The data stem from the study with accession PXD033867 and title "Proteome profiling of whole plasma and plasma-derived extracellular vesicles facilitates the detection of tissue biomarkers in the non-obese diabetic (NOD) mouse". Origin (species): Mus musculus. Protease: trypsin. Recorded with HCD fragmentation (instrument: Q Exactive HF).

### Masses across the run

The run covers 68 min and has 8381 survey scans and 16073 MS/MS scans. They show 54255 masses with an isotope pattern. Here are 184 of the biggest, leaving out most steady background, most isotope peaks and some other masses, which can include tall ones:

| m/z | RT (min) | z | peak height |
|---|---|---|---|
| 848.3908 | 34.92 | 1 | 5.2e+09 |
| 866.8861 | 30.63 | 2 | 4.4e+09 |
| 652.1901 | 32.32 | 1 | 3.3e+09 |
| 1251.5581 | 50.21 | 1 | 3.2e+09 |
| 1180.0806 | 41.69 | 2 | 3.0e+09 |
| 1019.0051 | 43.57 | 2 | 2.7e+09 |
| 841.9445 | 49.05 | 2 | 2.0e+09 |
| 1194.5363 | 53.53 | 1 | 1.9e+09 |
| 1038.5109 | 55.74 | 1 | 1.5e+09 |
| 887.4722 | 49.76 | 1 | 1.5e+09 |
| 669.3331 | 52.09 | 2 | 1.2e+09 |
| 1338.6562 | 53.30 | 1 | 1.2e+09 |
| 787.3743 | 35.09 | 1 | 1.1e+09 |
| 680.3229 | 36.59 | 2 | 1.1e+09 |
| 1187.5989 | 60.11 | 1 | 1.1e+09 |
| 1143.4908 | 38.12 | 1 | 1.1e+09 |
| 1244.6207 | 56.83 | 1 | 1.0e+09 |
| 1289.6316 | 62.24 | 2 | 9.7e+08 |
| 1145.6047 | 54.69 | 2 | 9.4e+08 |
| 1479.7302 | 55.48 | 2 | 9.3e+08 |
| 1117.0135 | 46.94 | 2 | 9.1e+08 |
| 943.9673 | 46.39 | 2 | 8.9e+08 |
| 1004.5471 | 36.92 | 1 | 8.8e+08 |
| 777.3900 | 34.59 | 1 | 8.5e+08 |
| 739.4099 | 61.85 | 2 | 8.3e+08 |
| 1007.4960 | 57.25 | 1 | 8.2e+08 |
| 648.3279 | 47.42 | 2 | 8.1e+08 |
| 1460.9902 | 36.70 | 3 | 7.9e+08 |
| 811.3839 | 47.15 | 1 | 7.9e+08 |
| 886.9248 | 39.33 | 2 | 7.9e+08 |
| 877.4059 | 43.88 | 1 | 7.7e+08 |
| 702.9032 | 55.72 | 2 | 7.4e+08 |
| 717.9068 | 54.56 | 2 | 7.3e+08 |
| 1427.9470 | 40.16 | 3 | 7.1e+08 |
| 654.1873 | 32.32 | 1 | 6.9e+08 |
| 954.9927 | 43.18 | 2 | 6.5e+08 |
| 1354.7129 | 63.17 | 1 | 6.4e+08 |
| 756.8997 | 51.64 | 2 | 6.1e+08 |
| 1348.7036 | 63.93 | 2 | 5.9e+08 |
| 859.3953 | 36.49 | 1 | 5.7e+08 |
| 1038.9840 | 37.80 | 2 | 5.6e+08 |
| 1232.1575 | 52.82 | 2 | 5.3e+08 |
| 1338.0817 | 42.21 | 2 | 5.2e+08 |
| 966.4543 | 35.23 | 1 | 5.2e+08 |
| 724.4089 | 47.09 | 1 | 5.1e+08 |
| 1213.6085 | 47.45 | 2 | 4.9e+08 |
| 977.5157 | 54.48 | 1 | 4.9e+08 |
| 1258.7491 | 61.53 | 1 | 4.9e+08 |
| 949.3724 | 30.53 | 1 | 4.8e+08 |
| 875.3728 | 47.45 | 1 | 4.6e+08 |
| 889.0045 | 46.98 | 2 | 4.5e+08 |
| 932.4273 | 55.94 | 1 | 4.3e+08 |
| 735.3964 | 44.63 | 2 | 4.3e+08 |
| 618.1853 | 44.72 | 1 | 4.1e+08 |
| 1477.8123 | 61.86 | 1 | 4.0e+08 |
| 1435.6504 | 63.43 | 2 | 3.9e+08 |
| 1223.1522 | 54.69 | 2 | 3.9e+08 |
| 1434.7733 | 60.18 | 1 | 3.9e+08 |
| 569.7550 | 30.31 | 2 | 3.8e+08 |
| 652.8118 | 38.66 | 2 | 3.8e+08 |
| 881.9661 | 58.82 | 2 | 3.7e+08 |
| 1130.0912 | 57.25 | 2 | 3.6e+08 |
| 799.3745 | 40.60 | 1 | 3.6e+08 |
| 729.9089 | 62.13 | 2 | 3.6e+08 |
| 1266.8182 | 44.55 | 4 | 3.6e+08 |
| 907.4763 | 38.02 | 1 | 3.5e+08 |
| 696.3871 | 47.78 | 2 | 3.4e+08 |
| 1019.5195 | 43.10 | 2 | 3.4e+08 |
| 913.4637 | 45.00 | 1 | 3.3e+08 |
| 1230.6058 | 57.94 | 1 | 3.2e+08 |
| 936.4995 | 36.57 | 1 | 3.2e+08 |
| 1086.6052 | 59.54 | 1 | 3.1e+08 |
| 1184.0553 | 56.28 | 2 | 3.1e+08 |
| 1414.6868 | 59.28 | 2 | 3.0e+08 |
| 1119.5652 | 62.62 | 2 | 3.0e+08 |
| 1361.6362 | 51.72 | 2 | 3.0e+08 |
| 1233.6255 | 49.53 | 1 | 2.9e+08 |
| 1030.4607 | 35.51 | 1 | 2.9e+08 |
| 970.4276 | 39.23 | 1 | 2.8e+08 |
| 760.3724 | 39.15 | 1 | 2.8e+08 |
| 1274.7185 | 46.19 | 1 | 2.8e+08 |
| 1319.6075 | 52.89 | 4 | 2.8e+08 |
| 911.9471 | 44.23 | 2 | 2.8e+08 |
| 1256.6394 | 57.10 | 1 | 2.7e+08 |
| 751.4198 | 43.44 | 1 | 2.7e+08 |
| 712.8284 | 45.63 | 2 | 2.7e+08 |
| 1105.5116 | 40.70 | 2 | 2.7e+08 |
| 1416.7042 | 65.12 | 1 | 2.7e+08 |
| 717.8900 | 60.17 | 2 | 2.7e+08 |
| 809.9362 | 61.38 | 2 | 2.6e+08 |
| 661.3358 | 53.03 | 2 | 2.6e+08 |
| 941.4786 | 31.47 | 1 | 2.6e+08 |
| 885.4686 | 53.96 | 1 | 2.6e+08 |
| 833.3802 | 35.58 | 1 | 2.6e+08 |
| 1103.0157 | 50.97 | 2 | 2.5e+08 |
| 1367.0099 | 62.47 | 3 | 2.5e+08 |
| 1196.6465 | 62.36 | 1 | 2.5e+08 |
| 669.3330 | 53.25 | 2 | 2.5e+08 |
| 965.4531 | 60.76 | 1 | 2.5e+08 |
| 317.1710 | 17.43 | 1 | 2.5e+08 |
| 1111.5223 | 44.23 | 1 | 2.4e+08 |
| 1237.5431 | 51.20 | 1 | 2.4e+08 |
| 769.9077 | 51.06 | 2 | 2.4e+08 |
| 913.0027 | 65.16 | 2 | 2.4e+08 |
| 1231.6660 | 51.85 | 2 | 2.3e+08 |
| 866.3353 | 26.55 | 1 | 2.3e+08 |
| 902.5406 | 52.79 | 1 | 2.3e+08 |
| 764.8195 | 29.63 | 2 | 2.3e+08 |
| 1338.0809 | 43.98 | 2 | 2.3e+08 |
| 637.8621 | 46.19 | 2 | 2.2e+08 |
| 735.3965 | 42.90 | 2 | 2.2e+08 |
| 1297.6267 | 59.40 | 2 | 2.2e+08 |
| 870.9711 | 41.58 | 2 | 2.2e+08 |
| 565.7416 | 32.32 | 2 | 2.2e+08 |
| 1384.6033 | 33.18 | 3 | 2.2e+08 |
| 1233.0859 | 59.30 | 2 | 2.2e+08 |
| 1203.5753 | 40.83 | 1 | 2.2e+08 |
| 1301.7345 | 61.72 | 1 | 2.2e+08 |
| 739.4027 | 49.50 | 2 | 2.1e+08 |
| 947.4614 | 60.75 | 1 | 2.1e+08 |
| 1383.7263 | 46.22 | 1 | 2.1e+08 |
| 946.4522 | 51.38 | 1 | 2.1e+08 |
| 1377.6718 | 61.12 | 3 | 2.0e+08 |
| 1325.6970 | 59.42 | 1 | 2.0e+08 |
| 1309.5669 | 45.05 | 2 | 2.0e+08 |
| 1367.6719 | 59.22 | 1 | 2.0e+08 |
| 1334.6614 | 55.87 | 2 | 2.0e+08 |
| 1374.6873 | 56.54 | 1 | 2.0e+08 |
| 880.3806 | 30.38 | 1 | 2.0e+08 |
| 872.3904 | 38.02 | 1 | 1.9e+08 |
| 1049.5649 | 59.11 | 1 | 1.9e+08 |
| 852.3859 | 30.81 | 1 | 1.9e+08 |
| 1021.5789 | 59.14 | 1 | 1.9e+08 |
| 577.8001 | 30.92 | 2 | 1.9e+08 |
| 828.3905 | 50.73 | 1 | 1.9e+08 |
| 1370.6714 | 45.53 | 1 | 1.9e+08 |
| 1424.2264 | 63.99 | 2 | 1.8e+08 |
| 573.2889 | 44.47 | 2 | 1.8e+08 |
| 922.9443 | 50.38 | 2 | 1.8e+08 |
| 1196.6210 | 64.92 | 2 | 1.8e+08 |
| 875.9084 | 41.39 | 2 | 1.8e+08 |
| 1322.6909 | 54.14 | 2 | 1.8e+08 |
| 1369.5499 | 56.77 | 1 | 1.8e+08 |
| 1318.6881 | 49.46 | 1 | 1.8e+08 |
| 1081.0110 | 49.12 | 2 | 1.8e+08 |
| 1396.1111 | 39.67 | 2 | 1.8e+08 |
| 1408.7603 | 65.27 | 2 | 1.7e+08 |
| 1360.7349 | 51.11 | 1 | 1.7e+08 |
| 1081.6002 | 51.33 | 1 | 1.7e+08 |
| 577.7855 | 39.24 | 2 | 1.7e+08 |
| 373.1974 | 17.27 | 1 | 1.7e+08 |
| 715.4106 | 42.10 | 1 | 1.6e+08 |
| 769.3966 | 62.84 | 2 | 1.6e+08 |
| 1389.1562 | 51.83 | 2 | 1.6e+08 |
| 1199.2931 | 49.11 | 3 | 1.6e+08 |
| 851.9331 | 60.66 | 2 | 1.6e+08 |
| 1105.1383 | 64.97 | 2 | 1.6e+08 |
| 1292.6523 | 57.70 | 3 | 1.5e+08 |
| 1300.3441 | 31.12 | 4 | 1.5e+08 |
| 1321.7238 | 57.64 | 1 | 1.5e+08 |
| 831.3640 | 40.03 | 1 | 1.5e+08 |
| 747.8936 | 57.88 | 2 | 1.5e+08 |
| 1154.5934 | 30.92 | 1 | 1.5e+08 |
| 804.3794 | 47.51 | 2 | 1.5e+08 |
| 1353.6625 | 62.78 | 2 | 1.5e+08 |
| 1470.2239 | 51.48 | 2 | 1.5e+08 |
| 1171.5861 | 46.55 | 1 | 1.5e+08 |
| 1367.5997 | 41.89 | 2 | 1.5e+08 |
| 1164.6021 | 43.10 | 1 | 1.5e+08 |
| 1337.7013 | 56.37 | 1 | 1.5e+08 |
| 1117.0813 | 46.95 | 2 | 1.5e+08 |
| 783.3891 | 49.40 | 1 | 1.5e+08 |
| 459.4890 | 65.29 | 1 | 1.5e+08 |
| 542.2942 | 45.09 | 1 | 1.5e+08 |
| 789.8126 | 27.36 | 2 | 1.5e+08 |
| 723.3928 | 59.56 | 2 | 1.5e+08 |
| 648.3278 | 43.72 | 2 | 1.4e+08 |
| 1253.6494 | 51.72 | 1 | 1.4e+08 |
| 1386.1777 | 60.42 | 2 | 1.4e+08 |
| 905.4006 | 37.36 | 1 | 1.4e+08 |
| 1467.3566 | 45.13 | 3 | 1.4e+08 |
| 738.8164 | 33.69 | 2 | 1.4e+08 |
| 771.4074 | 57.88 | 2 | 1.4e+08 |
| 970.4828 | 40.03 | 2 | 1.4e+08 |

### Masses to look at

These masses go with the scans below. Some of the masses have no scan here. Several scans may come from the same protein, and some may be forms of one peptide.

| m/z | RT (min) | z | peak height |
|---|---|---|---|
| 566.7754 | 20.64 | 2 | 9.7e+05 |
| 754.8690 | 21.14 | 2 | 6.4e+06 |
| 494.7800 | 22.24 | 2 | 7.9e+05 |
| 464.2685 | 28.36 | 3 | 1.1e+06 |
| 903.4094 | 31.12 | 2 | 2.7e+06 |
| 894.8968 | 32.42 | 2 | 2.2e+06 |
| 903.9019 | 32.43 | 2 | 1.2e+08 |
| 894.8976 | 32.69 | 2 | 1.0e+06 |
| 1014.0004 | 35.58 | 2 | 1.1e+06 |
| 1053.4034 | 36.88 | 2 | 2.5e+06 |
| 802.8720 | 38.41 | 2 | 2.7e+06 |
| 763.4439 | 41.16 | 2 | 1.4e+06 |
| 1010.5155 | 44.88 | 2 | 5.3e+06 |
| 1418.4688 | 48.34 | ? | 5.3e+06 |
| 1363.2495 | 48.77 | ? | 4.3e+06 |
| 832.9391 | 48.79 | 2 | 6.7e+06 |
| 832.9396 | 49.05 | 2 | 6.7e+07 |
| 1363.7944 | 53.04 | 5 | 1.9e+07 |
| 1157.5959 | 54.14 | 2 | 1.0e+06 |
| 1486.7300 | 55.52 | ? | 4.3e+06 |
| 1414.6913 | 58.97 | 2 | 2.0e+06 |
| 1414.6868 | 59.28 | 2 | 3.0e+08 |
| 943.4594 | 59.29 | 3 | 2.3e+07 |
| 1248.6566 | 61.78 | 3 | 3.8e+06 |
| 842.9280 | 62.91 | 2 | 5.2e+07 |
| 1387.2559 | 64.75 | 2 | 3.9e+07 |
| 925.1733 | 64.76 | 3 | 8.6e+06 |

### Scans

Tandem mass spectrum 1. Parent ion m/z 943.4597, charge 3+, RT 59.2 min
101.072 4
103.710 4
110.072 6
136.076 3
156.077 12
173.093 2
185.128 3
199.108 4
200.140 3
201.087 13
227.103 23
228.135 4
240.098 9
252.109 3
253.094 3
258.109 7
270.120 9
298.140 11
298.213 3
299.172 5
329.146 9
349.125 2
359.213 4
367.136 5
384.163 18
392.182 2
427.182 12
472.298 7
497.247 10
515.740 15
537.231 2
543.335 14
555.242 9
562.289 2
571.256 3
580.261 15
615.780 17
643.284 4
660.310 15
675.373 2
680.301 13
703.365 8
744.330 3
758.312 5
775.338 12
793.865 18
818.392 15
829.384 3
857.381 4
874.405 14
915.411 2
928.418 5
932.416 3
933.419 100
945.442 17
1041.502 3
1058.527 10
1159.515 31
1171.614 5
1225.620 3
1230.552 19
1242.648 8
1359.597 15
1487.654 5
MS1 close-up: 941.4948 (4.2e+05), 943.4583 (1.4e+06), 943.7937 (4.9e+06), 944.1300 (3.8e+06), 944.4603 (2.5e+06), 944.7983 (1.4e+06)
Fragment matches:
101.072,immonium Q
110.072,immonium H
136.076,immonium Y
156.077,y1
173.093,EA-CO internal
185.128,LA internal
199.108,PE-CO internal
200.140,QV-CO internal
201.087,EA internal
227.103,PE internal
228.135,QV internal
240.098,EQ-H2O internal
252.109,y2-H2O
253.094,y2-NH3
258.109,EQ internal
270.120,y2
298.140,PEA internal
298.213,ALL internal
299.172,QVA internal
329.146,AEQ internal
359.213,b1
367.136,y3-NH3
384.163,y3
392.182,DYL internal
427.182,PEAE internal
472.298,b2
497.247,y4
543.335,b3
555.242,PEAEQ internal
643.284,y5-NH3
660.310,y5
675.373,a4
703.365,b4
758.312,y6-NH3
775.338,y6
818.392,b5
857.381,y7-NH3
874.405,y7
915.411,b6-H2O
928.418,y8-NH3
933.419,b6
945.442,y8
1041.502,y9-NH3
1058.527,y9
1159.515,b8
1171.614,y10
1225.620,y11-NH3
1230.552,b9
1242.648,y11
1359.597,b10
1487.654,b11
Matches:
- [TMT6plex]-ELAC[Carbamidomethyl]DDPEAEQVALLAVDYLNNH	confident, 99%
From: Alpha-2-HS-glycoprotein (Ahsg, P29699)

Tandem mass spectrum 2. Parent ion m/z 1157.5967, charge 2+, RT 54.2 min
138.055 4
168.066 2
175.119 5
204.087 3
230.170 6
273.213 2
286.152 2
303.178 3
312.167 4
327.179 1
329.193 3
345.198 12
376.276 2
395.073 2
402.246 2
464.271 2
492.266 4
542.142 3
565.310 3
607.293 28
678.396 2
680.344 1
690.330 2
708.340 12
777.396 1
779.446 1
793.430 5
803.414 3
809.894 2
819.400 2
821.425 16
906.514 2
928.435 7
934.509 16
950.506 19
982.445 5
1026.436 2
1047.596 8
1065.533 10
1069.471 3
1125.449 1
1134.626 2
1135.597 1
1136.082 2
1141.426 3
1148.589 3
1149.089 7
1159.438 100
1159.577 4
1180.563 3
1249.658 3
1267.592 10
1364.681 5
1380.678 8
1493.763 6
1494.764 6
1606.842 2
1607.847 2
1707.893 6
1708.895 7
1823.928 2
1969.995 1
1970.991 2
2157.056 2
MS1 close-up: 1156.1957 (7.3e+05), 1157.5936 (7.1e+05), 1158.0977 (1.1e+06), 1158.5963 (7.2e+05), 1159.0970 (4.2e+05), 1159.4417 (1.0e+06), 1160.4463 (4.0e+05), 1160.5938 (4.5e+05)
Fragment matches:
175.119,y1
230.170,cleaved tag
286.152,y3-NH3
303.178,y3
345.198,b1
402.246,y4
464.271,a2
492.266,b2
565.310,y5
607.293,b3
678.396,y6
680.344,a4
690.330,b4-H2O
708.340,b4
779.446,y7
793.430,a5
803.414,b5-H2O
821.425,b5
906.514,a6
934.509,b6
950.506,y9
1047.596,b7
1065.533,y10
1134.626,b8
1148.589,precursor-H2O²⁺
1149.089,precursor-NH3²⁺
1180.563,y11
1249.658,b9
1267.592,y12
1364.681,b10
1380.678,y13
1493.763,y14
1494.764,y14 iso1
1606.842,y15
1607.847,y15 iso1
1707.893,y16
1708.895,y16 iso1
1969.995,y18
1970.991,y18 iso1
Matches:
- [TMT6plex]-DFDTLLLSDDGNTLYVGAR	confident, 99%
From: Semaphorin-4A (Sema4a, Q62178)

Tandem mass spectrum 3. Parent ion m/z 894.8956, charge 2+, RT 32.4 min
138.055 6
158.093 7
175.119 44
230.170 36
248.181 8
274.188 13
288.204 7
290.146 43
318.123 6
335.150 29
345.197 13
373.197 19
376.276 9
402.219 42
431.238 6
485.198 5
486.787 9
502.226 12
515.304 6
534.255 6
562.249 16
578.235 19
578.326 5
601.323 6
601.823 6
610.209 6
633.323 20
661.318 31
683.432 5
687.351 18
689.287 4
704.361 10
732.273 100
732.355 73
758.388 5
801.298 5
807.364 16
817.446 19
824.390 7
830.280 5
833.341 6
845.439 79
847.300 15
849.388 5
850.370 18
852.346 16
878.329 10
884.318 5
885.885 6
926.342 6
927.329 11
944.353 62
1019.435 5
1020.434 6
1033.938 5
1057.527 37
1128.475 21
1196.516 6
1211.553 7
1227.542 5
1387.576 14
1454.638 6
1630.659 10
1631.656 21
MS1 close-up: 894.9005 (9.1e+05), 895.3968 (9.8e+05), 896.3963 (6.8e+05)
Fragment matches:
158.093,y1-NH3
175.119,y1
230.170,cleaved tag
318.123,y2-NH3
335.150,y2
402.219,b2
534.255,a3
562.249,b3
578.235,y5
633.323,a4
661.318,b4
704.361,a5
732.273,y7-H2O
732.355,b5
817.446,a6
830.280,y8-NH3
845.439,b6
847.300,y8
885.885,precursor-H2O²⁺
926.342,y9-H2O
927.329,y9-NH3
944.353,y9
1128.475,y11
1211.553,b10
1227.542,y12
1387.576,y13
1454.638,b13
Matches:
- [TMT6plex]-GDC[Carbamidomethyl]VALPN[Ammonia-loss]GDGGEC[Carbamidomethyl]R	leaning, 70%
From: HMW kininogen-II (Kng2, Q6S9I3), if the peptide is right

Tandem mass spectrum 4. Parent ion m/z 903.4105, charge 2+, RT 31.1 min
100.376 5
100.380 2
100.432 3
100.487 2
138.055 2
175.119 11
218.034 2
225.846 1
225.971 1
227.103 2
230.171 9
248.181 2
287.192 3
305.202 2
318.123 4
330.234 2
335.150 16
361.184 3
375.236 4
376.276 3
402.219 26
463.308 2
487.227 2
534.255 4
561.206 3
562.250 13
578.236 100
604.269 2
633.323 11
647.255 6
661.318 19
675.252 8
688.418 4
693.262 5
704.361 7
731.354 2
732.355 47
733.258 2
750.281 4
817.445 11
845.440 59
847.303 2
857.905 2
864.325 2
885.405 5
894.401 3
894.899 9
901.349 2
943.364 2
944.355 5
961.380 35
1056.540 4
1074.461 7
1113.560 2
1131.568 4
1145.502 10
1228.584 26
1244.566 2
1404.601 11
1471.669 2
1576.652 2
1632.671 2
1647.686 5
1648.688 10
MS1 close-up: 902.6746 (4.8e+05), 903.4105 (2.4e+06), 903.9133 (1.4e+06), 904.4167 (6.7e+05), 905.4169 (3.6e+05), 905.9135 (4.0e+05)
Fragment matches:
175.119,y1
230.171,cleaved tag
287.192,b1
318.123,y2-NH3
335.150,y2
402.219,b2
534.255,a3
561.206,y5-NH3
562.250,b3
578.236,y5
633.323,a4
661.318,b4
675.252,y6-H2O
693.262,y6
704.361,a5
732.355,b5
733.258,y7-NH3
750.281,y7
817.445,a6
845.440,b6
847.303,y8-NH3
864.325,y8
894.401,precursor-H2O²⁺
894.899,precursor-NH3²⁺
943.364,y9-H2O
944.355,y9-NH3
961.380,y9
1056.540,b8
1074.461,y10
1113.560,b9
1145.502,y11
1228.584,b10
1244.566,y12
1404.601,y13
1471.669,b13
Matches:
- [TMT6plex]-GDC[Carbamidomethyl]VALPNGDGGEC[Carbamidomethyl]R	confident, 99%
From: HMW kininogen-II (Kng2, Q6S9I3)

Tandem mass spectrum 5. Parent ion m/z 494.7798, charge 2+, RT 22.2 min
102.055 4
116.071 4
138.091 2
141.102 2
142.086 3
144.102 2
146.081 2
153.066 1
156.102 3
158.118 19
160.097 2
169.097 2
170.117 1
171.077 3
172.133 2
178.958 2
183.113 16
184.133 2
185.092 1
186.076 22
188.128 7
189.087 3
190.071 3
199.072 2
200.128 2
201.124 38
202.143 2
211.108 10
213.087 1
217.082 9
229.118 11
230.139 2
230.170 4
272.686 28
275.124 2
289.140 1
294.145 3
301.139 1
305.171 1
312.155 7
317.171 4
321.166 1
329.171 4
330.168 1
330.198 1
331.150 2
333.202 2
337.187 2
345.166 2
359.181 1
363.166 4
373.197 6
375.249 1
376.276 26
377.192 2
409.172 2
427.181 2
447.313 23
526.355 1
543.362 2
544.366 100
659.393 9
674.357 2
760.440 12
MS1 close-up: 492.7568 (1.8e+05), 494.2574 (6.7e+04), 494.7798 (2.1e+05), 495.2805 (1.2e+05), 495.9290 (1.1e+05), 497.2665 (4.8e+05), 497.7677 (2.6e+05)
Fragment matches:
102.055,a1
141.102,PA-CO internal
169.097,PA internal
185.092,DP-CO internal
189.087,TD-CO internal
199.072,TD-H2O internal
201.124,a2
211.108,b2-H2O
213.087,DP internal
217.082,TD internal
229.118,b2
230.170,cleaved tag
312.155,b3-H2O
330.168,b3
330.198,y4²⁺
376.276,y1
427.181,b4-H2O
447.313,y2
526.355,y3-H2O
544.366,y3
659.393,y4
760.440,y5
Matches:
- EVTDPAK[TMT6plex]	confident, 98%
From: Alpha-2-HS-glycoprotein (Ahsg, P29699)

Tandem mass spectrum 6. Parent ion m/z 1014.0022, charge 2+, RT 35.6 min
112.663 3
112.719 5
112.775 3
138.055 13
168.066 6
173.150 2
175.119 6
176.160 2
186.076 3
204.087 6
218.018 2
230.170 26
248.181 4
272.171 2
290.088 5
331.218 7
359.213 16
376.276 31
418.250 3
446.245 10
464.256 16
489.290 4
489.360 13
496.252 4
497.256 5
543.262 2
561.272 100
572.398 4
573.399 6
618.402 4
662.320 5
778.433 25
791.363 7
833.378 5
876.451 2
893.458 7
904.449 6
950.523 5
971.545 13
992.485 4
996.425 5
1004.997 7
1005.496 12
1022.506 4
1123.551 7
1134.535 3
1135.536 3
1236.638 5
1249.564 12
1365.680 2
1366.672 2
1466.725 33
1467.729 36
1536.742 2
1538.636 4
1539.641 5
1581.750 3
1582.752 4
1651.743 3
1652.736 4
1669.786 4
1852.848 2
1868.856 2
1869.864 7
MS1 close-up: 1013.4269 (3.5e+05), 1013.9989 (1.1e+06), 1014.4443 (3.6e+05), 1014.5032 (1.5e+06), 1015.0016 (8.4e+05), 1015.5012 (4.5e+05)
Fragment matches:
230.170,cleaved tag
331.218,a1
359.213,b1
376.276,y1
418.250,a2
446.245,b2
489.360,y2
543.262,b3-H2O
561.272,b3
618.402,y3
662.320,b4
778.433,y4
791.363,b5
876.451,a6
893.458,y5
904.449,b6
1004.997,precursor-H2O²⁺
1005.496,b7
1022.506,y6
1123.551,y7
1134.535,b8
1135.536,b8 iso1
1236.638,y8
1249.564,b9
1365.680,y9
1466.725,y10
1467.729,y10 iso1
1538.636,b11
1539.641,b11 iso1
1581.750,y11
1582.752,y11 iso1
Matches:
- [TMT6plex]-ESN[Deamidated]TELTEDC[Carbamidomethyl]EIK[TMT6plex]	confident, 99%
From: HMW kininogen-II (Kng2, Q6S9I3)

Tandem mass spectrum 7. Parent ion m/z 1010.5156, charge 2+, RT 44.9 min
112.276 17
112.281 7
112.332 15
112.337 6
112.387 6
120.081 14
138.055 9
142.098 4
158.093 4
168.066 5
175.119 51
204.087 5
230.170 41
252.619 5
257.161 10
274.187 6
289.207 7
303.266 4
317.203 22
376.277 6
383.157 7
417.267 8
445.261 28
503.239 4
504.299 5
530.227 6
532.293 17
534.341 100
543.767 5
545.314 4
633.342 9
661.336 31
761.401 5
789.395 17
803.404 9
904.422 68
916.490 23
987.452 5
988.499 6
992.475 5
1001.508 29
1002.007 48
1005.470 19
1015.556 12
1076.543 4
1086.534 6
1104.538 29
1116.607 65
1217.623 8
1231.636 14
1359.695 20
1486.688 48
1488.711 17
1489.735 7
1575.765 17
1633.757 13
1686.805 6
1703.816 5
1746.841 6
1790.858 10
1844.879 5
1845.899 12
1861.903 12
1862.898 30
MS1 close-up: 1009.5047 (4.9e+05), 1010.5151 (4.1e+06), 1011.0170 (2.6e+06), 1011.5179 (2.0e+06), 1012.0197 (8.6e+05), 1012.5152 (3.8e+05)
Fragment matches:
120.081,immonium F
158.093,y1-NH3
175.119,y1
230.170,cleaved tag
257.161,y2-NH3
274.187,y2
289.207,a1
317.203,b1
383.157,LN[Ammonia-loss]GD internal
417.267,a2
445.261,b2
504.299,a3
532.293,b3
534.341,y4
633.342,a4
661.336,b4
761.401,a5
789.395,b5
803.404,y7
904.422,b6
916.490,y8
987.452,b7-H2O
1001.508,precursor-H2O²⁺
1002.007,precursor-NH3²⁺
1005.470,b7
1015.556,y9
1076.543,a8
1086.534,b8-H2O
1104.538,b8
1116.607,y10
1217.623,b9
1231.636,y11
1359.695,y12
1486.688,b12
1575.765,y14
1633.757,b13
1686.805,y15-NH3
1703.816,y15
1746.841,b14
1845.899,b15
Matches:
- [TMT6plex]-SQSEQDTVLN[Ammonia-loss]GDFIVR	leaning, 70%
From: Inter alpha-trypsin inhibitor, heavy chain 4 (Itih4, A6X935), if the peptide is right

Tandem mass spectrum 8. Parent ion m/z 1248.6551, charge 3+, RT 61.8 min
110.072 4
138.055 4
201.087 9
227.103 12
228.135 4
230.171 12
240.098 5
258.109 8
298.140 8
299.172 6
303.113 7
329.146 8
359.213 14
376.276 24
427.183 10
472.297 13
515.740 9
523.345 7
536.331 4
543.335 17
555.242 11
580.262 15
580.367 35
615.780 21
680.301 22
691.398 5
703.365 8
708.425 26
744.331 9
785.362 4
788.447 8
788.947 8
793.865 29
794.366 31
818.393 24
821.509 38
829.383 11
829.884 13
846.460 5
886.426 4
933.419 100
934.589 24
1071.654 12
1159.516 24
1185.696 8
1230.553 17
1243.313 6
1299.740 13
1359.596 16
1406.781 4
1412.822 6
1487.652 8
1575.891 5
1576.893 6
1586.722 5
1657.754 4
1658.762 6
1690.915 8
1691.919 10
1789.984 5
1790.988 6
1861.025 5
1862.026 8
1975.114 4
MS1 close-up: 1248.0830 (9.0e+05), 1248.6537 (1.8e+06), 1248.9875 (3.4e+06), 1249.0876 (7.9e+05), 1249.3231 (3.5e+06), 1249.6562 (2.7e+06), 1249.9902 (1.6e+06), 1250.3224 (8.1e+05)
Against scan 1, the neutral mass is about 915.59 Da heavier. The peaks in common include that scan's b3, b4, b5, b6, b8, b9, b10 and b11. Shifted by that mass: that scan's y1 to 1071.654 (y7 here), y2 to 1185.696 (y8 here), y3 to 1299.740 (y9 here), y4 to 1412.822 (y10 here), y5 to 1575.891 (y11 here).
Fragment matches:
110.072,immonium H
201.087,EA internal
227.103,PE internal
228.135,QV internal
230.171,cleaved tag
240.098,EQ-H2O internal
258.109,EQ internal
298.140,PEA internal
299.172,QVA internal
329.146,AEQ internal
359.213,b1
376.276,y1
427.183,PEAE internal
472.297,b2
523.345,y2
536.331,y7²⁺
543.335,b3
555.242,PEAEQ internal
580.367,y3
691.398,y4-NH3
703.365,b4
708.425,y4
788.447,y11²⁺
788.947,y11²⁺ iso1
818.393,b5
821.509,y5
933.419,b6
934.589,y6
1071.654,y7
1159.516,b8
1185.696,y8
1230.553,b9
1299.740,y9
1359.596,b10
1412.822,y10
1487.652,b11
1575.891,y11
1576.893,y11 iso1
1586.722,b12
1657.754,b13
1658.762,b13 iso1
1690.915,y12
1691.919,y12 iso1
1789.984,y13
1790.988,y13 iso1
1861.025,y14
1862.026,y14 iso1
Matches:
- [TMT6plex]-ELAC[Carbamidomethyl]DDPEAEQVALLAVDYLNNHLLQGFK[TMT6plex]	confident, 99%
From: Alpha-2-HS-glycoprotein (Ahsg, P29699)

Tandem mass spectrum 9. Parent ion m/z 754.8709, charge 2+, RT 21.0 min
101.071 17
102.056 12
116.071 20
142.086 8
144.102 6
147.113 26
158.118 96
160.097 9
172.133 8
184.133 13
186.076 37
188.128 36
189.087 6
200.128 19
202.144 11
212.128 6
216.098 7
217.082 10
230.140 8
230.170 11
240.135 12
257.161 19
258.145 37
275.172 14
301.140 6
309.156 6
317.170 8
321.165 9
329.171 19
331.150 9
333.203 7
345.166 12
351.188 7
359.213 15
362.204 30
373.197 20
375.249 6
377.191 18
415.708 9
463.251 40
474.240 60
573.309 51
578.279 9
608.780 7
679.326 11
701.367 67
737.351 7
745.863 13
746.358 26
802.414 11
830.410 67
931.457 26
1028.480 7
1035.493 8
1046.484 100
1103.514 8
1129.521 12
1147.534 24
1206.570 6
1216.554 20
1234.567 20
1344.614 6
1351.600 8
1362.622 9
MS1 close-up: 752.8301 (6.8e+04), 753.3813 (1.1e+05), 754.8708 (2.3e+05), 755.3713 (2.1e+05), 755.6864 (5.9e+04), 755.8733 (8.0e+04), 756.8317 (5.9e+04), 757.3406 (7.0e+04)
Fragment matches:
101.071,immonium Q
102.056,immonium E
230.170,cleaved tag
345.166,y6-H2O²⁺
474.240,b2
573.309,b3
701.367,b4
745.863,precursor-H2O²⁺
746.358,precursor-NH3²⁺
802.414,b5
931.457,b6
1206.570,b9
Matches:
- [TMT6plex]-DQ[Deamidated]VQTETSSQR	fairly confident, 95%
From: Mucin-4 (Muc4, Q8JZM8)

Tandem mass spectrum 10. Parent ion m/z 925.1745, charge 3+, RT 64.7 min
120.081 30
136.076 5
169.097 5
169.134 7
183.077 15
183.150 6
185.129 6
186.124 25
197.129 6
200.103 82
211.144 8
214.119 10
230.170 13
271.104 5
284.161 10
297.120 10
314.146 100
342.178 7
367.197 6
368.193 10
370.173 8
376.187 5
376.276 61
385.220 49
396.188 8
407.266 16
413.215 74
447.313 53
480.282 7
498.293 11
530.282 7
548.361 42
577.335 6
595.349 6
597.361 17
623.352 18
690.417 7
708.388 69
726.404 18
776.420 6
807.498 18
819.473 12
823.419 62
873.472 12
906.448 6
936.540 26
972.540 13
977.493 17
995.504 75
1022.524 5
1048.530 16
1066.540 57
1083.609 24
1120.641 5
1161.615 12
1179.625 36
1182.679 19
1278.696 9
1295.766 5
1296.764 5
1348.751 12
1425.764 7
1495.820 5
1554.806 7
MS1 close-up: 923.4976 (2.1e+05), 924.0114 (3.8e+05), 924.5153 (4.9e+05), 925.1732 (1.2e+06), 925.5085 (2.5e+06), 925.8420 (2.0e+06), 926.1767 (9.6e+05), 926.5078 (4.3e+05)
Fragment matches:
120.081,immonium F
169.134,VP-CO internal
183.077,b2-NH3
183.150,PL-CO internal
185.129,IA internal
186.124,NV-CO internal
197.129,VP internal
200.103,b2
211.144,PL internal
214.119,NV internal
230.170,cleaved tag
284.161,PVS internal
297.120,b3-NH3
314.146,b3
342.178,QNV internal
376.187,VEF internal
376.276,y1
385.220,a4
396.188,b4-NH3
407.266,VPLP internal
413.215,b4
447.313,y2
498.293,PVSTL internal
548.361,y3
595.349,PLPVST internal
597.361,PVSTLV internal
623.352,b6
708.388,y4
819.473,b8
823.419,y5
906.448,y6-H2O
977.493,y7-H2O
995.504,y7
1048.530,y8-H2O
1066.540,y8
1120.641,b11
1161.615,y9-H2O
1179.625,y9
1278.696,y10
1348.751,b13
1425.764,y11
1495.820,b14
1554.806,y12
Matches:
- AQNVPLPVSTLVEFVIAATDC[Carbamidomethyl]TAK[TMT6plex]	confident, 99%
From: Alpha-2-HS-glycoprotein (Ahsg, P29699)

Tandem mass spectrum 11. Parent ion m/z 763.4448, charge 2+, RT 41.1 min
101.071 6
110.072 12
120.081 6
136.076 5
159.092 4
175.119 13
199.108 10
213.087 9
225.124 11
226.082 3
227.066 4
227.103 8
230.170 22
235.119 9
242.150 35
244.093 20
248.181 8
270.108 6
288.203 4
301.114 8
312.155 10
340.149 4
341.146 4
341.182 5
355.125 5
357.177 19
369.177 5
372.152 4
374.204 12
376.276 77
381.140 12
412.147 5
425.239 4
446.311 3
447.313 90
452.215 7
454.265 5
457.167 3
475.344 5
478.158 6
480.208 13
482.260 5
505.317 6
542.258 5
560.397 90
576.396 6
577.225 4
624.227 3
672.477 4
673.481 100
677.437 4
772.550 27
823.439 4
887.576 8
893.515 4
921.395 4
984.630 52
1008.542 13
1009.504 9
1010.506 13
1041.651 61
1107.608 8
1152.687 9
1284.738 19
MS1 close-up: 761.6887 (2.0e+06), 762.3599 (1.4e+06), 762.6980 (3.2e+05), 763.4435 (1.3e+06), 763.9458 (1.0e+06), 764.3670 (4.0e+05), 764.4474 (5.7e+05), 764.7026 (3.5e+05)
Fragment matches:
101.071,immonium Q
213.087,PD internal
225.124,b2-NH3
230.170,cleaved tag
242.150,b2
244.093,QD internal
270.108,GPD internal
301.114,DQG internal
312.155,PDV internal
340.149,b3-NH3
357.177,b3
369.177,GPDV internal
372.152,QDQ internal
376.276,y1
425.239,PDVL internal
447.313,y2
542.258,b5
560.397,y3
673.481,y4
772.550,y5
887.576,y6
984.630,y7
1041.651,y8
1152.687,y9-NH3
1284.738,y10
Matches:
- LQDQGPDVLLAK[TMT6plex]	confident, 99%
From: Inter alpha-trypsin inhibitor, heavy chain 4 (Itih4, A6X935)

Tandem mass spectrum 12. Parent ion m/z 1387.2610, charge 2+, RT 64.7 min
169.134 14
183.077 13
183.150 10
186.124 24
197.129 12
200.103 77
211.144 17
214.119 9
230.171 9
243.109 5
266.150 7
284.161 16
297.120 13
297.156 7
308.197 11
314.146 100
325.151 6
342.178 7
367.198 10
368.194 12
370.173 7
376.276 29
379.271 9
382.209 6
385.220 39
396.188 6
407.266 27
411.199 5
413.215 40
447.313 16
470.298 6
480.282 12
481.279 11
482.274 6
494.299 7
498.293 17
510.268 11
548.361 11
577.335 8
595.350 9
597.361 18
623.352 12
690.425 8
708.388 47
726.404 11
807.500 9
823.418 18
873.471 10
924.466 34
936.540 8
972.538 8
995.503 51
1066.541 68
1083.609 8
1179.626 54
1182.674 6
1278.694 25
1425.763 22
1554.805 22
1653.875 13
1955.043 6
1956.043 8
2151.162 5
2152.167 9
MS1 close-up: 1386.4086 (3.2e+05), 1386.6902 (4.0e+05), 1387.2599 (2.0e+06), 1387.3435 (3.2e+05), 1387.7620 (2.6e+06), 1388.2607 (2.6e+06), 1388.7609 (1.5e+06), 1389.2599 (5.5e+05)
Same neutral mass as scan 10, at another charge and at about the same time. Recurring here: that scan's y4, y5, y7, y8, y9, y10, y11 and y12.
Fragment matches:
169.134,VP-CO internal
183.077,b2-NH3
183.150,PL-CO internal
186.124,NV-CO internal
197.129,VP internal
200.103,b2
211.144,PL internal
214.119,NV internal
230.171,cleaved tag
243.109,QN internal
266.150,PVS-H2O internal
284.161,PVS internal
297.120,b3-NH3
308.197,PLP internal
314.146,b3
342.178,QNV internal
376.276,y1
385.220,a4
396.188,b4-NH3
407.266,VPLP internal
413.215,b4
447.313,y2
482.274,a5
494.299,PLPVS internal
498.293,PVSTL internal
510.268,b5
548.361,y3
595.350,PLPVST internal
597.361,PVSTLV internal
623.352,b6
708.388,y4
823.418,y5
924.466,y6
995.503,y7
1066.541,y8
1179.626,y9
1278.694,y10
1425.763,y11
1554.805,y12
1653.875,y13
1955.043,y16
1956.043,y16 iso1
2151.162,y18
2152.167,y18 iso1
Matches:
- AQNVPLPVSTLVEFVIAATDC[Carbamidomethyl]TAK[TMT6plex]	confident, 99%
From: Alpha-2-HS-glycoprotein (Ahsg, P29699)

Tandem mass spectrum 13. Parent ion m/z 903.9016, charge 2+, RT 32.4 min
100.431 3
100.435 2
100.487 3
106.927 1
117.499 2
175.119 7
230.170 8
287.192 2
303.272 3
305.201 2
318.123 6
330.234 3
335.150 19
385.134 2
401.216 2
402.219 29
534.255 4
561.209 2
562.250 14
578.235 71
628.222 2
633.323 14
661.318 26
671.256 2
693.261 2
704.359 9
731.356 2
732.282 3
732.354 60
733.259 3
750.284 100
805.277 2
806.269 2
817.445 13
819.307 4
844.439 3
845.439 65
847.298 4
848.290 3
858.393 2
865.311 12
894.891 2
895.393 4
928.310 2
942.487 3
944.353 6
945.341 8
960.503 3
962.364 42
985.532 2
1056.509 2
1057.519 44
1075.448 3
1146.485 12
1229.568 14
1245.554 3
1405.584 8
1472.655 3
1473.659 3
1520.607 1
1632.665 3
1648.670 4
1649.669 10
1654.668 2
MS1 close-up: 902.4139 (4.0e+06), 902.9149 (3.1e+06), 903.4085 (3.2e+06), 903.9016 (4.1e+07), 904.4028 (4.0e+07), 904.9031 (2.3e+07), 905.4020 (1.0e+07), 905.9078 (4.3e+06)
Against scan 4, this peptide measures about 0.98 Da heavier. Recurring here: that scan's b4, b5, b6, y1, y2, y5, y6 and y7. Shifted by that mass: that scan's b8 to 1057.519, b10 to 1229.568, b13 to 1472.655, y8 to 865.311, y9 to 962.364.
Fragment matches:
175.119,y1
230.170,cleaved tag
287.192,b1
318.123,y2-NH3
335.150,y2
385.134,PN[Deamidated]GD internal
402.219,b2
534.255,a3
561.209,y5-NH3
562.250,b3
578.235,y5
633.323,a4
661.318,b4
693.261,y6
704.359,a5
732.354,b5
733.259,y7-NH3
750.284,y7
817.445,a6
845.439,b6
847.298,y8-H2O
848.290,y8-NH3
865.311,y8
894.891,precursor-H2O²⁺
895.393,precursor-NH3²⁺
942.487,b7
944.353,y9-H2O
945.341,y9-NH3
962.364,y9
1057.519,b8
1075.448,y10
1146.485,y11
1229.568,b10
1245.554,y12
1405.584,y13
1472.655,b13
1473.659,b13 iso1
1520.607,y14
Matches:
- [TMT6plex]-GDC[Carbamidomethyl]VALPN[Deamidated]GDGGEC[Carbamidomethyl]R	confident, 99%
From: HMW kininogen-II (Kng2, Q6S9I3)

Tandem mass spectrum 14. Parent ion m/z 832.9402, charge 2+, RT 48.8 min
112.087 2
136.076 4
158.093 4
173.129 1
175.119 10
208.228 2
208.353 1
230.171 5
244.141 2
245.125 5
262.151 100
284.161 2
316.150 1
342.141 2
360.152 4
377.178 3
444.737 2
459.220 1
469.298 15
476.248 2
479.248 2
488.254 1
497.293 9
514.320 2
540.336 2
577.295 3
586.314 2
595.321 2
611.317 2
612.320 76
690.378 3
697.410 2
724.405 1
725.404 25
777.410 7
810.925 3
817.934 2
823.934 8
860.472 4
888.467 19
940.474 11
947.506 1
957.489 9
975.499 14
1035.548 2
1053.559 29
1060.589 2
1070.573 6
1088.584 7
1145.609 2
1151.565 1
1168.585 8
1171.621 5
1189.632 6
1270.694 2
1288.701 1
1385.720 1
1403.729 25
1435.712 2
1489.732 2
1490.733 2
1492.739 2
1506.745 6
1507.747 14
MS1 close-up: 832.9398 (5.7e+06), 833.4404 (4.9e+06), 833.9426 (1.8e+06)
Fragment matches:
112.087,immonium R-NH3
136.076,immonium Y
158.093,y1-NH3
175.119,y1
230.171,cleaved tag
244.141,y2-H2O
245.125,y2-NH3
262.151,y2
316.150,TVD internal
360.152,y3-NH3
377.178,y3
459.220,y4-NH3
469.298,a3
476.248,y4
497.293,b3
577.295,y5
612.320,b4
690.378,y6
697.410,a5
725.404,b5
777.410,y7
823.934,precursor-H2O²⁺
860.472,a6
888.467,b6
940.474,y8
947.506,a7
957.489,b7-H2O
975.499,b7
1035.548,y9-H2O
1053.559,y9
1060.589,a8
1070.573,b8-H2O
1088.584,b8
1151.565,y10-NH3
1168.585,y10
1171.621,b9-H2O
1189.632,b9
1270.694,b10-H2O
1288.701,b10
1385.720,b11-H2O
1403.729,b11
Matches:
- [TMT6plex]-N[Ammonia-loss]GIDIYSLTVDSR	leaning, 70%
From: Inter alpha-trypsin inhibitor, heavy chain 4 (Itih4, A6X935), if the peptide is right

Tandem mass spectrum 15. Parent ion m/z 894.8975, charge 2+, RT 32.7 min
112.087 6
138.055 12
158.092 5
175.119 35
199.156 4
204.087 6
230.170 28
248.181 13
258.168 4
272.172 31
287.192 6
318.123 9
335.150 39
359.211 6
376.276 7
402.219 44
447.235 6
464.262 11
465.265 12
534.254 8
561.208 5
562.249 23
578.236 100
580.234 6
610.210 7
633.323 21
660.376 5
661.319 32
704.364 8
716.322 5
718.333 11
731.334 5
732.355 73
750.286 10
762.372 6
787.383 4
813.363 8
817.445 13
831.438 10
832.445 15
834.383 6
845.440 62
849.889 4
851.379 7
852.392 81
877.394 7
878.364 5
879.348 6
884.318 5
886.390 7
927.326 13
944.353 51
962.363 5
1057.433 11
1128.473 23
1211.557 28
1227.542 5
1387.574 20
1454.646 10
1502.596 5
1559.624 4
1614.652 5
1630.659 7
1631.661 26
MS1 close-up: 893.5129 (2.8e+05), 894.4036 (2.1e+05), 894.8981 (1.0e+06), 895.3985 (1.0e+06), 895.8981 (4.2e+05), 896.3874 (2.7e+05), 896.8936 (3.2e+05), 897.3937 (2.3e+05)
Against scan 4, the neutral mass is about 17.03 Da lighter. The peaks in common include that scan's b3, b4, b5, b6, y1, y2, y5 and y7. Moved by the same mass: scan 4's b10 to 1211.557, b13 to 1454.646, y9 to 944.353, y10 to 1057.433, y11 to 1128.473.
Fragment matches:
112.087,immonium R-NH3
158.092,y1-NH3
175.119,y1
230.170,cleaved tag
287.192,b1
318.123,y2-NH3
335.150,y2
402.219,b2
534.254,a3
561.208,y5-NH3
562.249,b3
578.236,y5
633.323,a4
661.319,b4
704.364,a5
732.355,b5
750.286,y7
817.445,a6
845.440,b6
886.390,precursor-NH3²⁺
927.326,y9-NH3
944.353,y9
1057.433,y10
1128.473,y11
1211.557,b10
1227.542,y12
1387.574,y13
1454.646,b13
1502.596,y14
Matches:
- [TMT6plex]-GDC[Carbamidomethyl]VALPN[Ammonia-loss]GDGGEC[Carbamidomethyl]R	leaning, 75%
From: HMW kininogen-II (Kng2, Q6S9I3), if the peptide is right

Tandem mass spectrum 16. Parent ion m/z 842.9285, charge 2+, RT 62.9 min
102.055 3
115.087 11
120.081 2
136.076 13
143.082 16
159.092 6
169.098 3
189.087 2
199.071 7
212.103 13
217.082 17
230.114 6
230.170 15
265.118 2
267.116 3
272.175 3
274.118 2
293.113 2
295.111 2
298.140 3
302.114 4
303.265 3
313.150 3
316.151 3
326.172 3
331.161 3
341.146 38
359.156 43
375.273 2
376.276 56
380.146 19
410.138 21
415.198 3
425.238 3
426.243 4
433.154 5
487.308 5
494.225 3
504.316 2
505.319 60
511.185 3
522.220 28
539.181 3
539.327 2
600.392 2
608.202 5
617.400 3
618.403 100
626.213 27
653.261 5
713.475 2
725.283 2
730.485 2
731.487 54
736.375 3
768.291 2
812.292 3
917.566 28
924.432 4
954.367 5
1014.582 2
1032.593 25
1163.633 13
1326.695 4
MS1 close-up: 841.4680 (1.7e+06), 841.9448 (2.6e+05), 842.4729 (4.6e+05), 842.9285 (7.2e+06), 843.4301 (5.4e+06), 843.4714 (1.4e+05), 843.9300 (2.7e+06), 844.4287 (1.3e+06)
Fragment matches: no ion series assigned
Matches: none found

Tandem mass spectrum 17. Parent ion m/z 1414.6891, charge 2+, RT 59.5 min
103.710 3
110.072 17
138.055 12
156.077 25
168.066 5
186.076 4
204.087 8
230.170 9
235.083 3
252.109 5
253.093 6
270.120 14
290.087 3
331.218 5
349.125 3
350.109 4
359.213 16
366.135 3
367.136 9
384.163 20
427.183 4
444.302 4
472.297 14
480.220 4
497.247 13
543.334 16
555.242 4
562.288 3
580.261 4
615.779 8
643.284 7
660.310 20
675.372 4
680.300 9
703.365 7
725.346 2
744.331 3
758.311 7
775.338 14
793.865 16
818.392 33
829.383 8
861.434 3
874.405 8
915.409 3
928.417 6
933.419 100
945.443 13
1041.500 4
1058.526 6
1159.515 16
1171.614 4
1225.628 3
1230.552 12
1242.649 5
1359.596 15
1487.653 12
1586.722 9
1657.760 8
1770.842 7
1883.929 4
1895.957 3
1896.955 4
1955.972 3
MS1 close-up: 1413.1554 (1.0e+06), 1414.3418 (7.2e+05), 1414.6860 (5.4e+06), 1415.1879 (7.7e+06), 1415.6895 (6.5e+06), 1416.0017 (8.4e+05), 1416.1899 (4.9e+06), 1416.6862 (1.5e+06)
Same neutral mass as scan 1, in a different charge state and at about the same time. Shared peaks include that scan's y4, y5, y6, y7, y8, y9, y10 and y11.
Fragment matches:
110.072,immonium H
156.077,y1
230.170,cleaved tag
252.109,y2-H2O
253.093,y2-NH3
270.120,y2
331.218,a1
359.213,b1
367.136,y3-NH3
384.163,y3
427.183,PEAE internal
444.302,a2
472.297,b2
480.220,y4-NH3
497.247,y4
543.334,b3
555.242,PEAEQ internal
643.284,y5-NH3
660.310,y5
675.372,a4
703.365,b4
758.311,y6-NH3
775.338,y6
818.392,b5
874.405,y7
915.409,b6-H2O
928.417,y8-NH3
933.419,b6
945.443,y8
1041.500,y9-NH3
1058.526,y9
1159.515,b8
1171.614,y10
1225.628,y11-NH3
1230.552,b9
1242.649,y11
1359.596,b10
1487.653,b11
1586.722,b12
1657.760,b13
1770.842,b14
1883.929,b15
1895.957,y17
1896.955,y17 iso1
Matches:
- [TMT6plex]-ELAC[Carbamidomethyl]DDPEAEQVALLAVDYLNNH	confident, 99%
From: Alpha-2-HS-glycoprotein (Ahsg, P29699)

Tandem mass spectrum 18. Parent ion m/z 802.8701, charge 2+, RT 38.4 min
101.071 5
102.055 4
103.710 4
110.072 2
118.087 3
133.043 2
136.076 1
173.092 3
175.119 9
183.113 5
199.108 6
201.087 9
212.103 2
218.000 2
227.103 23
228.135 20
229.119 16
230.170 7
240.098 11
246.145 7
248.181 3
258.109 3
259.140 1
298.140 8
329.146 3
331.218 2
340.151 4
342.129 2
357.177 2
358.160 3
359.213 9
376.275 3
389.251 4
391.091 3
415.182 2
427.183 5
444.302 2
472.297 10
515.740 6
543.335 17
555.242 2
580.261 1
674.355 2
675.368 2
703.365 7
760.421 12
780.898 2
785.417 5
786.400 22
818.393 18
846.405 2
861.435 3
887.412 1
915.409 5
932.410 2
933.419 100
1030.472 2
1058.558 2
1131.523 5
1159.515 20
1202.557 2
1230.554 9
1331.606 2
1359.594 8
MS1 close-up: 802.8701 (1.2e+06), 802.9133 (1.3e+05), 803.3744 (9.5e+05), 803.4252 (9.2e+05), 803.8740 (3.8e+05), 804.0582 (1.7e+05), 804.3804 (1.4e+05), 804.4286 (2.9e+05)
Against scan 1, this peptide measures about 1223.63 Da lighter. The peaks in common include that scan's b2, b3, b4, b5, b6, b8, b9 and b10.
Fragment matches:
101.071,immonium Q
102.055,immonium E
118.087,y1
133.043,immonium C(cam)
173.092,EA-CO internal
199.108,PE-CO internal
201.087,EA internal
227.103,PE internal
228.135,y2-H2O
229.119,y2-NH3
230.170,cleaved tag
240.098,EQ-H2O internal
246.145,y2
258.109,EQ internal
298.140,PEA internal
329.146,AEQ internal
331.218,a1
342.129,DPE internal
357.177,y3-H2O
358.160,y3-NH3
359.213,b1
391.091,C[Carbamidomethyl]DD internal
427.183,PEAE internal
444.302,a2
472.297,b2
543.335,b3
555.242,PEAEQ internal
675.368,a4
703.365,b4
818.393,b5
915.409,b6-H2O
933.419,b6
1030.472,b7
1131.523,a8
1159.515,b8
1202.557,a9
1230.554,b9
1331.606,a10
1359.594,b10
Matches:
- [TMT6plex]-ELAC[Carbamidomethyl]DDPEAEQV	confident, 99%
From: Alpha-2-HS-glycoprotein (Ahsg, P29699)

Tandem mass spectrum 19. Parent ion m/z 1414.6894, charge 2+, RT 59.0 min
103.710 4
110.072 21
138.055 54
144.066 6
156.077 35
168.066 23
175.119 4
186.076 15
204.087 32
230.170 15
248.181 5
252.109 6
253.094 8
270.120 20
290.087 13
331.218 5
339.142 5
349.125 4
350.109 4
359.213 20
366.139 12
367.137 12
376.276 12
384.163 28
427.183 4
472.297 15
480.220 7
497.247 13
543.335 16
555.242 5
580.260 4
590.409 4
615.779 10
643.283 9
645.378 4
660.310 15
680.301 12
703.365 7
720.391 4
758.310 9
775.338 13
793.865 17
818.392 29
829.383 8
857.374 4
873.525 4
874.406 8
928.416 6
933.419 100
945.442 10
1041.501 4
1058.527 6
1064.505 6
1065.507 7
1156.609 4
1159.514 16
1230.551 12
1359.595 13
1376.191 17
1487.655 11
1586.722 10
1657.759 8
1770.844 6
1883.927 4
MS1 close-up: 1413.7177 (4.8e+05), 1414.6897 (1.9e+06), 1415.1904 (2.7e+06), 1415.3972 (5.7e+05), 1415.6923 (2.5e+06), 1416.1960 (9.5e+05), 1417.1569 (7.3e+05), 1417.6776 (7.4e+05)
The same precursor as scan 17. The peaks in common include that scan's y2, y3, y4, y5, y6, y7, y8 and y9.
Fragment matches:
110.072,immonium H
156.077,y1
230.170,cleaved tag
252.109,y2-H2O
253.094,y2-NH3
270.120,y2
331.218,a1
359.213,b1
367.137,y3-NH3
384.163,y3
427.183,PEAE internal
472.297,b2
480.220,y4-NH3
497.247,y4
543.335,b3
555.242,PEAEQ internal
643.283,y5-NH3
660.310,y5
703.365,b4
758.310,y6-NH3
775.338,y6
818.392,b5
857.374,y7-NH3
874.406,y7
928.416,y8-NH3
933.419,b6
945.442,y8
1041.501,y9-NH3
1058.527,y9
1159.514,b8
1230.551,b9
1359.595,b10
1487.655,b11
1586.722,b12
1657.759,b13
1770.844,b14
1883.927,b15
Matches:
- [TMT6plex]-ELAC[Carbamidomethyl]DDPEAEQVALLAVDYLNNH	confident, 99%
From: Alpha-2-HS-glycoprotein (Ahsg, P29699)

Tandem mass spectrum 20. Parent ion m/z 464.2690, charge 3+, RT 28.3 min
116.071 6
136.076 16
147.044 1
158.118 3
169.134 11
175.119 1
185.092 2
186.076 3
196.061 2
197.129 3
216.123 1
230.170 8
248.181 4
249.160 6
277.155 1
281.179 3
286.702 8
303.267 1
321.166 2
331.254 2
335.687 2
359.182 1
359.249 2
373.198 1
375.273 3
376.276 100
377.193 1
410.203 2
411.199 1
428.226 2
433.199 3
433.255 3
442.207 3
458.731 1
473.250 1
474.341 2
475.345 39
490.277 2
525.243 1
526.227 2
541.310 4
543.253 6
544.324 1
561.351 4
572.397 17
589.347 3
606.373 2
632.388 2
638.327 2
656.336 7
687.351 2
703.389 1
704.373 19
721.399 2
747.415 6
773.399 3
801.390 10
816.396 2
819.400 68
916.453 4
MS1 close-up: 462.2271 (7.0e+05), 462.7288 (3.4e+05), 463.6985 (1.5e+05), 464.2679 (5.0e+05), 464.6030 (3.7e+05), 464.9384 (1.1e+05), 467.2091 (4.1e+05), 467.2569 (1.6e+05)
Fragment matches:
169.134,PV-CO internal
197.129,PV internal
230.170,cleaved tag
286.702,y3²⁺
359.249,y1-NH3
376.276,y1
475.345,y2
572.397,y3
801.390,b6-H2O
819.400,b6
916.453,b7
Matches:
- [TMT6plex]-GGC[Carbamidomethyl]AMLPVK[TMT6plex]	tentative, 50%
From: ALK tyrosine kinase receptor (Alk, P97793), if the peptide is right

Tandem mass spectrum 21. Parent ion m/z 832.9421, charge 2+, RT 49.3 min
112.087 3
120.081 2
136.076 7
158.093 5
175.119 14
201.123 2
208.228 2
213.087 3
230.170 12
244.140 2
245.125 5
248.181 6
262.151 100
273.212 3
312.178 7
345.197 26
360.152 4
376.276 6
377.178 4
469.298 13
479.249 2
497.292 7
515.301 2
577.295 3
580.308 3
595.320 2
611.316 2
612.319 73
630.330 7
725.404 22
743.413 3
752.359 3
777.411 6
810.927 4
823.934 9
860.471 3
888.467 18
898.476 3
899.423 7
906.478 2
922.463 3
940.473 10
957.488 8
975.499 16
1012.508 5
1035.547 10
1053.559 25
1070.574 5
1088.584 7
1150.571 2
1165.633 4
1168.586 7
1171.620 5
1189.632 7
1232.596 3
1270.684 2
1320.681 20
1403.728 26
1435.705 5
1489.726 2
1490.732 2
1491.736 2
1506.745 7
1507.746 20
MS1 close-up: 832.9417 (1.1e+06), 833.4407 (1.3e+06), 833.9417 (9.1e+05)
Fragment matches:
112.087,immonium R-NH3
136.076,immonium Y
158.093,y1-NH3
175.119,y1
201.123,SL internal
230.170,cleaved tag
244.140,y2-H2O
245.125,y2-NH3
262.151,y2
360.152,y3-NH3
377.178,y3
469.298,a3
497.292,b3
577.295,y5
612.319,b4
725.404,b5
777.411,y7
823.934,precursor-H2O²⁺
860.471,a6
888.467,b6
922.463,y8-H2O
940.473,y8
957.488,b7-H2O
975.499,b7
1035.547,y9-H2O
1053.559,y9
1070.574,b8-H2O
1088.584,b8
1150.571,y10-H2O
1168.586,y10
1171.620,b9-H2O
1189.632,b9
1270.684,b10-H2O
1320.681,y12-H2O
1403.728,b11
Matches:
- [TMT6plex]-N[Ammonia-loss]GIDIYSLTVDSR	leaning, 70%
From: Inter alpha-trypsin inhibitor, heavy chain 4 (Itih4, A6X935), if the peptide is right

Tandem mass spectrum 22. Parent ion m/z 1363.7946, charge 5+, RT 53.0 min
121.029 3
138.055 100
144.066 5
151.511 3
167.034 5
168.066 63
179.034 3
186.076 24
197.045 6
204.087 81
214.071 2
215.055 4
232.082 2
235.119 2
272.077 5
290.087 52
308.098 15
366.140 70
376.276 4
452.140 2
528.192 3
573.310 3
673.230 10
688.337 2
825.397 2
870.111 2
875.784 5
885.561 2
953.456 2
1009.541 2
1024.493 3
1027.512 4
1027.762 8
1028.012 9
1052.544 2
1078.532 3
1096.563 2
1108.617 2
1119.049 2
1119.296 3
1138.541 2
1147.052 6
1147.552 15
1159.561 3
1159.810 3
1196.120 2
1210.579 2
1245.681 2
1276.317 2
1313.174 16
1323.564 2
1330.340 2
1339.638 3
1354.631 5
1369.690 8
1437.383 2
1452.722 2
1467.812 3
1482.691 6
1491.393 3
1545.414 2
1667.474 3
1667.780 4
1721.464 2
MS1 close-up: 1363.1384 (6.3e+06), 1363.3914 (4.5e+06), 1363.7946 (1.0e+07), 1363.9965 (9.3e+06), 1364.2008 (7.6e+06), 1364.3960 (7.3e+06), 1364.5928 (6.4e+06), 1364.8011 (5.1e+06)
Fragment matches:
138.055,oxonium HexNAc fragment
144.066,oxonium HexNAc fragment
168.066,oxonium HexNAc-2H2O
186.076,oxonium HexNAc-H2O
204.087,oxonium HexNAc
235.119,PH internal
290.087,oxonium NeuGc-H2O
308.098,oxonium NeuGc
366.140,oxonium HexHexNAc
528.192,oxonium Hex2HexNAc
573.310,y5
688.337,y6
825.397,y7
875.784,y24³⁺
953.456,y8
1024.493,y9
1027.512,Y1⁴⁺
1027.762,Y1⁴⁺ iso1
1028.012,Y1⁴⁺ iso2
1052.544,y19²⁺
1147.552,b9-NH3
1196.120,y22²⁺
1313.174,y24²⁺
1339.638,y12
1369.690,Y1³⁺
1437.383,Y2³⁺
1452.722,y13
1491.393,Y3³⁺
1545.414,Y4³⁺
Matches:
- [TMT6plex]-APSHN[Glycan:HexNAc5Hex6NeuGc3]TTEPDPHSLSPELQALISEVAQHDVQNGR via the M+2 peak	fairly confident, 90%
From: N-acetylmuramoyl-L-alanine amidase (Pglyrp2, Q8VCS0)

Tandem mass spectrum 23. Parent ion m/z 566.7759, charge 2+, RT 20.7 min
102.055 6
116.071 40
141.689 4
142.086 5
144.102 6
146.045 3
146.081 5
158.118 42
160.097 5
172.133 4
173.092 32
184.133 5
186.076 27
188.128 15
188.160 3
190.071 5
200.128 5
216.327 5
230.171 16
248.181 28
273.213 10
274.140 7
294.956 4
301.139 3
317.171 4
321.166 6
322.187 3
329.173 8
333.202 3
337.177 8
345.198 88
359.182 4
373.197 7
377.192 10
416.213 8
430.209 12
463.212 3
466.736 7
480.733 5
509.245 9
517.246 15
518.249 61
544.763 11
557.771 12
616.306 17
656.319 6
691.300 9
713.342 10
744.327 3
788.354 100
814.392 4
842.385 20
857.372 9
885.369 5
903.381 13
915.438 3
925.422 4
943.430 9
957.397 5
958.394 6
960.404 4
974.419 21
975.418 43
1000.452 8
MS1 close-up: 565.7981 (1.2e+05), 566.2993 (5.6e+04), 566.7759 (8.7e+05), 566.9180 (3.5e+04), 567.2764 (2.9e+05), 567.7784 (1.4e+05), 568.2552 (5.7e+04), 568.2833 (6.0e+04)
Fragment matches:
102.055,immonium E
230.171,cleaved tag
345.198,b1
517.246,b3
557.771,precursor-H2O²⁺
616.306,y5
788.354,y7
Matches:
- [TMT6plex]-DDGESQPR	tentative, 55%
From: 182 kDa tankyrase-1-binding protein (Tnks1bp1, P58871), if the peptide is right

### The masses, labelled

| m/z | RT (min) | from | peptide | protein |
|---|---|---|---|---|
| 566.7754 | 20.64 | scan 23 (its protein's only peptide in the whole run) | [TMT6plex]-DDGESQPR (uncertain) | Tnks1bp1, if the peptide is right (rests on one peptide) |
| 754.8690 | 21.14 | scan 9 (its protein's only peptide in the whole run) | [TMT6plex]-DQ[Deamidated]VQTETSSQR | Muc4 (rests on one peptide) |
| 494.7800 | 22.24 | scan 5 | EVTDPAK[TMT6plex] | Ahsg |
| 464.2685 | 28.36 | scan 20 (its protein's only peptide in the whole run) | [TMT6plex]-GGC[Carbamidomethyl]AMLPVK[TMT6plex] (only a guess) | Alk, if the peptide is right (rests on one peptide) |
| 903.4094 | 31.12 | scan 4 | [TMT6plex]-GDC[Carbamidomethyl]VALPNGDGGEC[Carbamidomethyl]R | Kng2 |
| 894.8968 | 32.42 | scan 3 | [TMT6plex]-GDC[Carbamidomethyl]VALPN[Ammonia-loss]GDGGEC[Carbamidomethyl]R (uncertain) | Kng2, if the peptide is right |
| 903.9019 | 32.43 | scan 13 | [TMT6plex]-GDC[Carbamidomethyl]VALPN[Deamidated]GDGGEC[Carbamidomethyl]R | Kng2 |
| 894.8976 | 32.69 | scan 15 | [TMT6plex]-GDC[Carbamidomethyl]VALPN[Ammonia-loss]GDGGEC[Carbamidomethyl]R (uncertain) | Kng2, if the peptide is right |
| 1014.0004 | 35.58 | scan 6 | [TMT6plex]-ESN[Deamidated]TELTEDC[Carbamidomethyl]EIK[TMT6plex] | Kng2 |
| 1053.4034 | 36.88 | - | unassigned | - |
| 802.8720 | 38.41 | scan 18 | [TMT6plex]-ELAC[Carbamidomethyl]DDPEAEQV | Ahsg |
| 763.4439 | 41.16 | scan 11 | LQDQGPDVLLAK[TMT6plex] | Itih4 |
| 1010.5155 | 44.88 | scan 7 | [TMT6plex]-SQSEQDTVLN[Ammonia-loss]GDFIVR (uncertain) | Itih4, if the peptide is right |
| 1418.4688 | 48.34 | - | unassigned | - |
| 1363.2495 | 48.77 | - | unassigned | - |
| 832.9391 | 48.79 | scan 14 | [TMT6plex]-N[Ammonia-loss]GIDIYSLTVDSR (uncertain) | Itih4, if the peptide is right |
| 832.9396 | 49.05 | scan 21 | [TMT6plex]-N[Ammonia-loss]GIDIYSLTVDSR (uncertain) | Itih4, if the peptide is right |
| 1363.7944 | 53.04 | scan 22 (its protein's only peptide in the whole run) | [TMT6plex]-APSHN[Glycan:HexNAc5Hex6NeuGc3]TTEPDPHSLSPELQALISEVAQHDVQNGR via the M+2 peak | Pglyrp2 (rests on one peptide) |
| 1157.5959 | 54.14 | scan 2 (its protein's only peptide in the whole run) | [TMT6plex]-DFDTLLLSDDGNTLYVGAR | Sema4a (rests on one peptide) |
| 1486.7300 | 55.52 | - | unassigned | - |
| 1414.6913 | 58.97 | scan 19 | [TMT6plex]-ELAC[Carbamidomethyl]DDPEAEQVALLAVDYLNNH | Ahsg |
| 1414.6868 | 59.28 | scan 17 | [TMT6plex]-ELAC[Carbamidomethyl]DDPEAEQVALLAVDYLNNH | Ahsg |
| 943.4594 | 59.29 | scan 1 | [TMT6plex]-ELAC[Carbamidomethyl]DDPEAEQVALLAVDYLNNH | Ahsg |
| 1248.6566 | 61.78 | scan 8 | [TMT6plex]-ELAC[Carbamidomethyl]DDPEAEQVALLAVDYLNNHLLQGFK[TMT6plex] | Ahsg |
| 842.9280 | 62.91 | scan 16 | unassigned | - |
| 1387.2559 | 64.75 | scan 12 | AQNVPLPVSTLVEFVIAATDC[Carbamidomethyl]TAK[TMT6plex] | Ahsg |
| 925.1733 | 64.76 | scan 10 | AQNVPLPVSTLVEFVIAATDC[Carbamidomethyl]TAK[TMT6plex] | Ahsg |

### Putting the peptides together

- Scans 1, 5, 8, 10, 12, 17, 18 and 19: 5 peptides of Alpha-2-HS-glycoprotein (Ahsg, P29699). These scans cover residues 29-57 and 188-218 of its 345 residues.
- Scans 4, 6 and 13: 2 peptides of HMW kininogen-II (Kng2, Q6S9I3). These scans cover residues 215-229 and 330-342 of its 644 residues. Scans 3 and 15 may belong here too.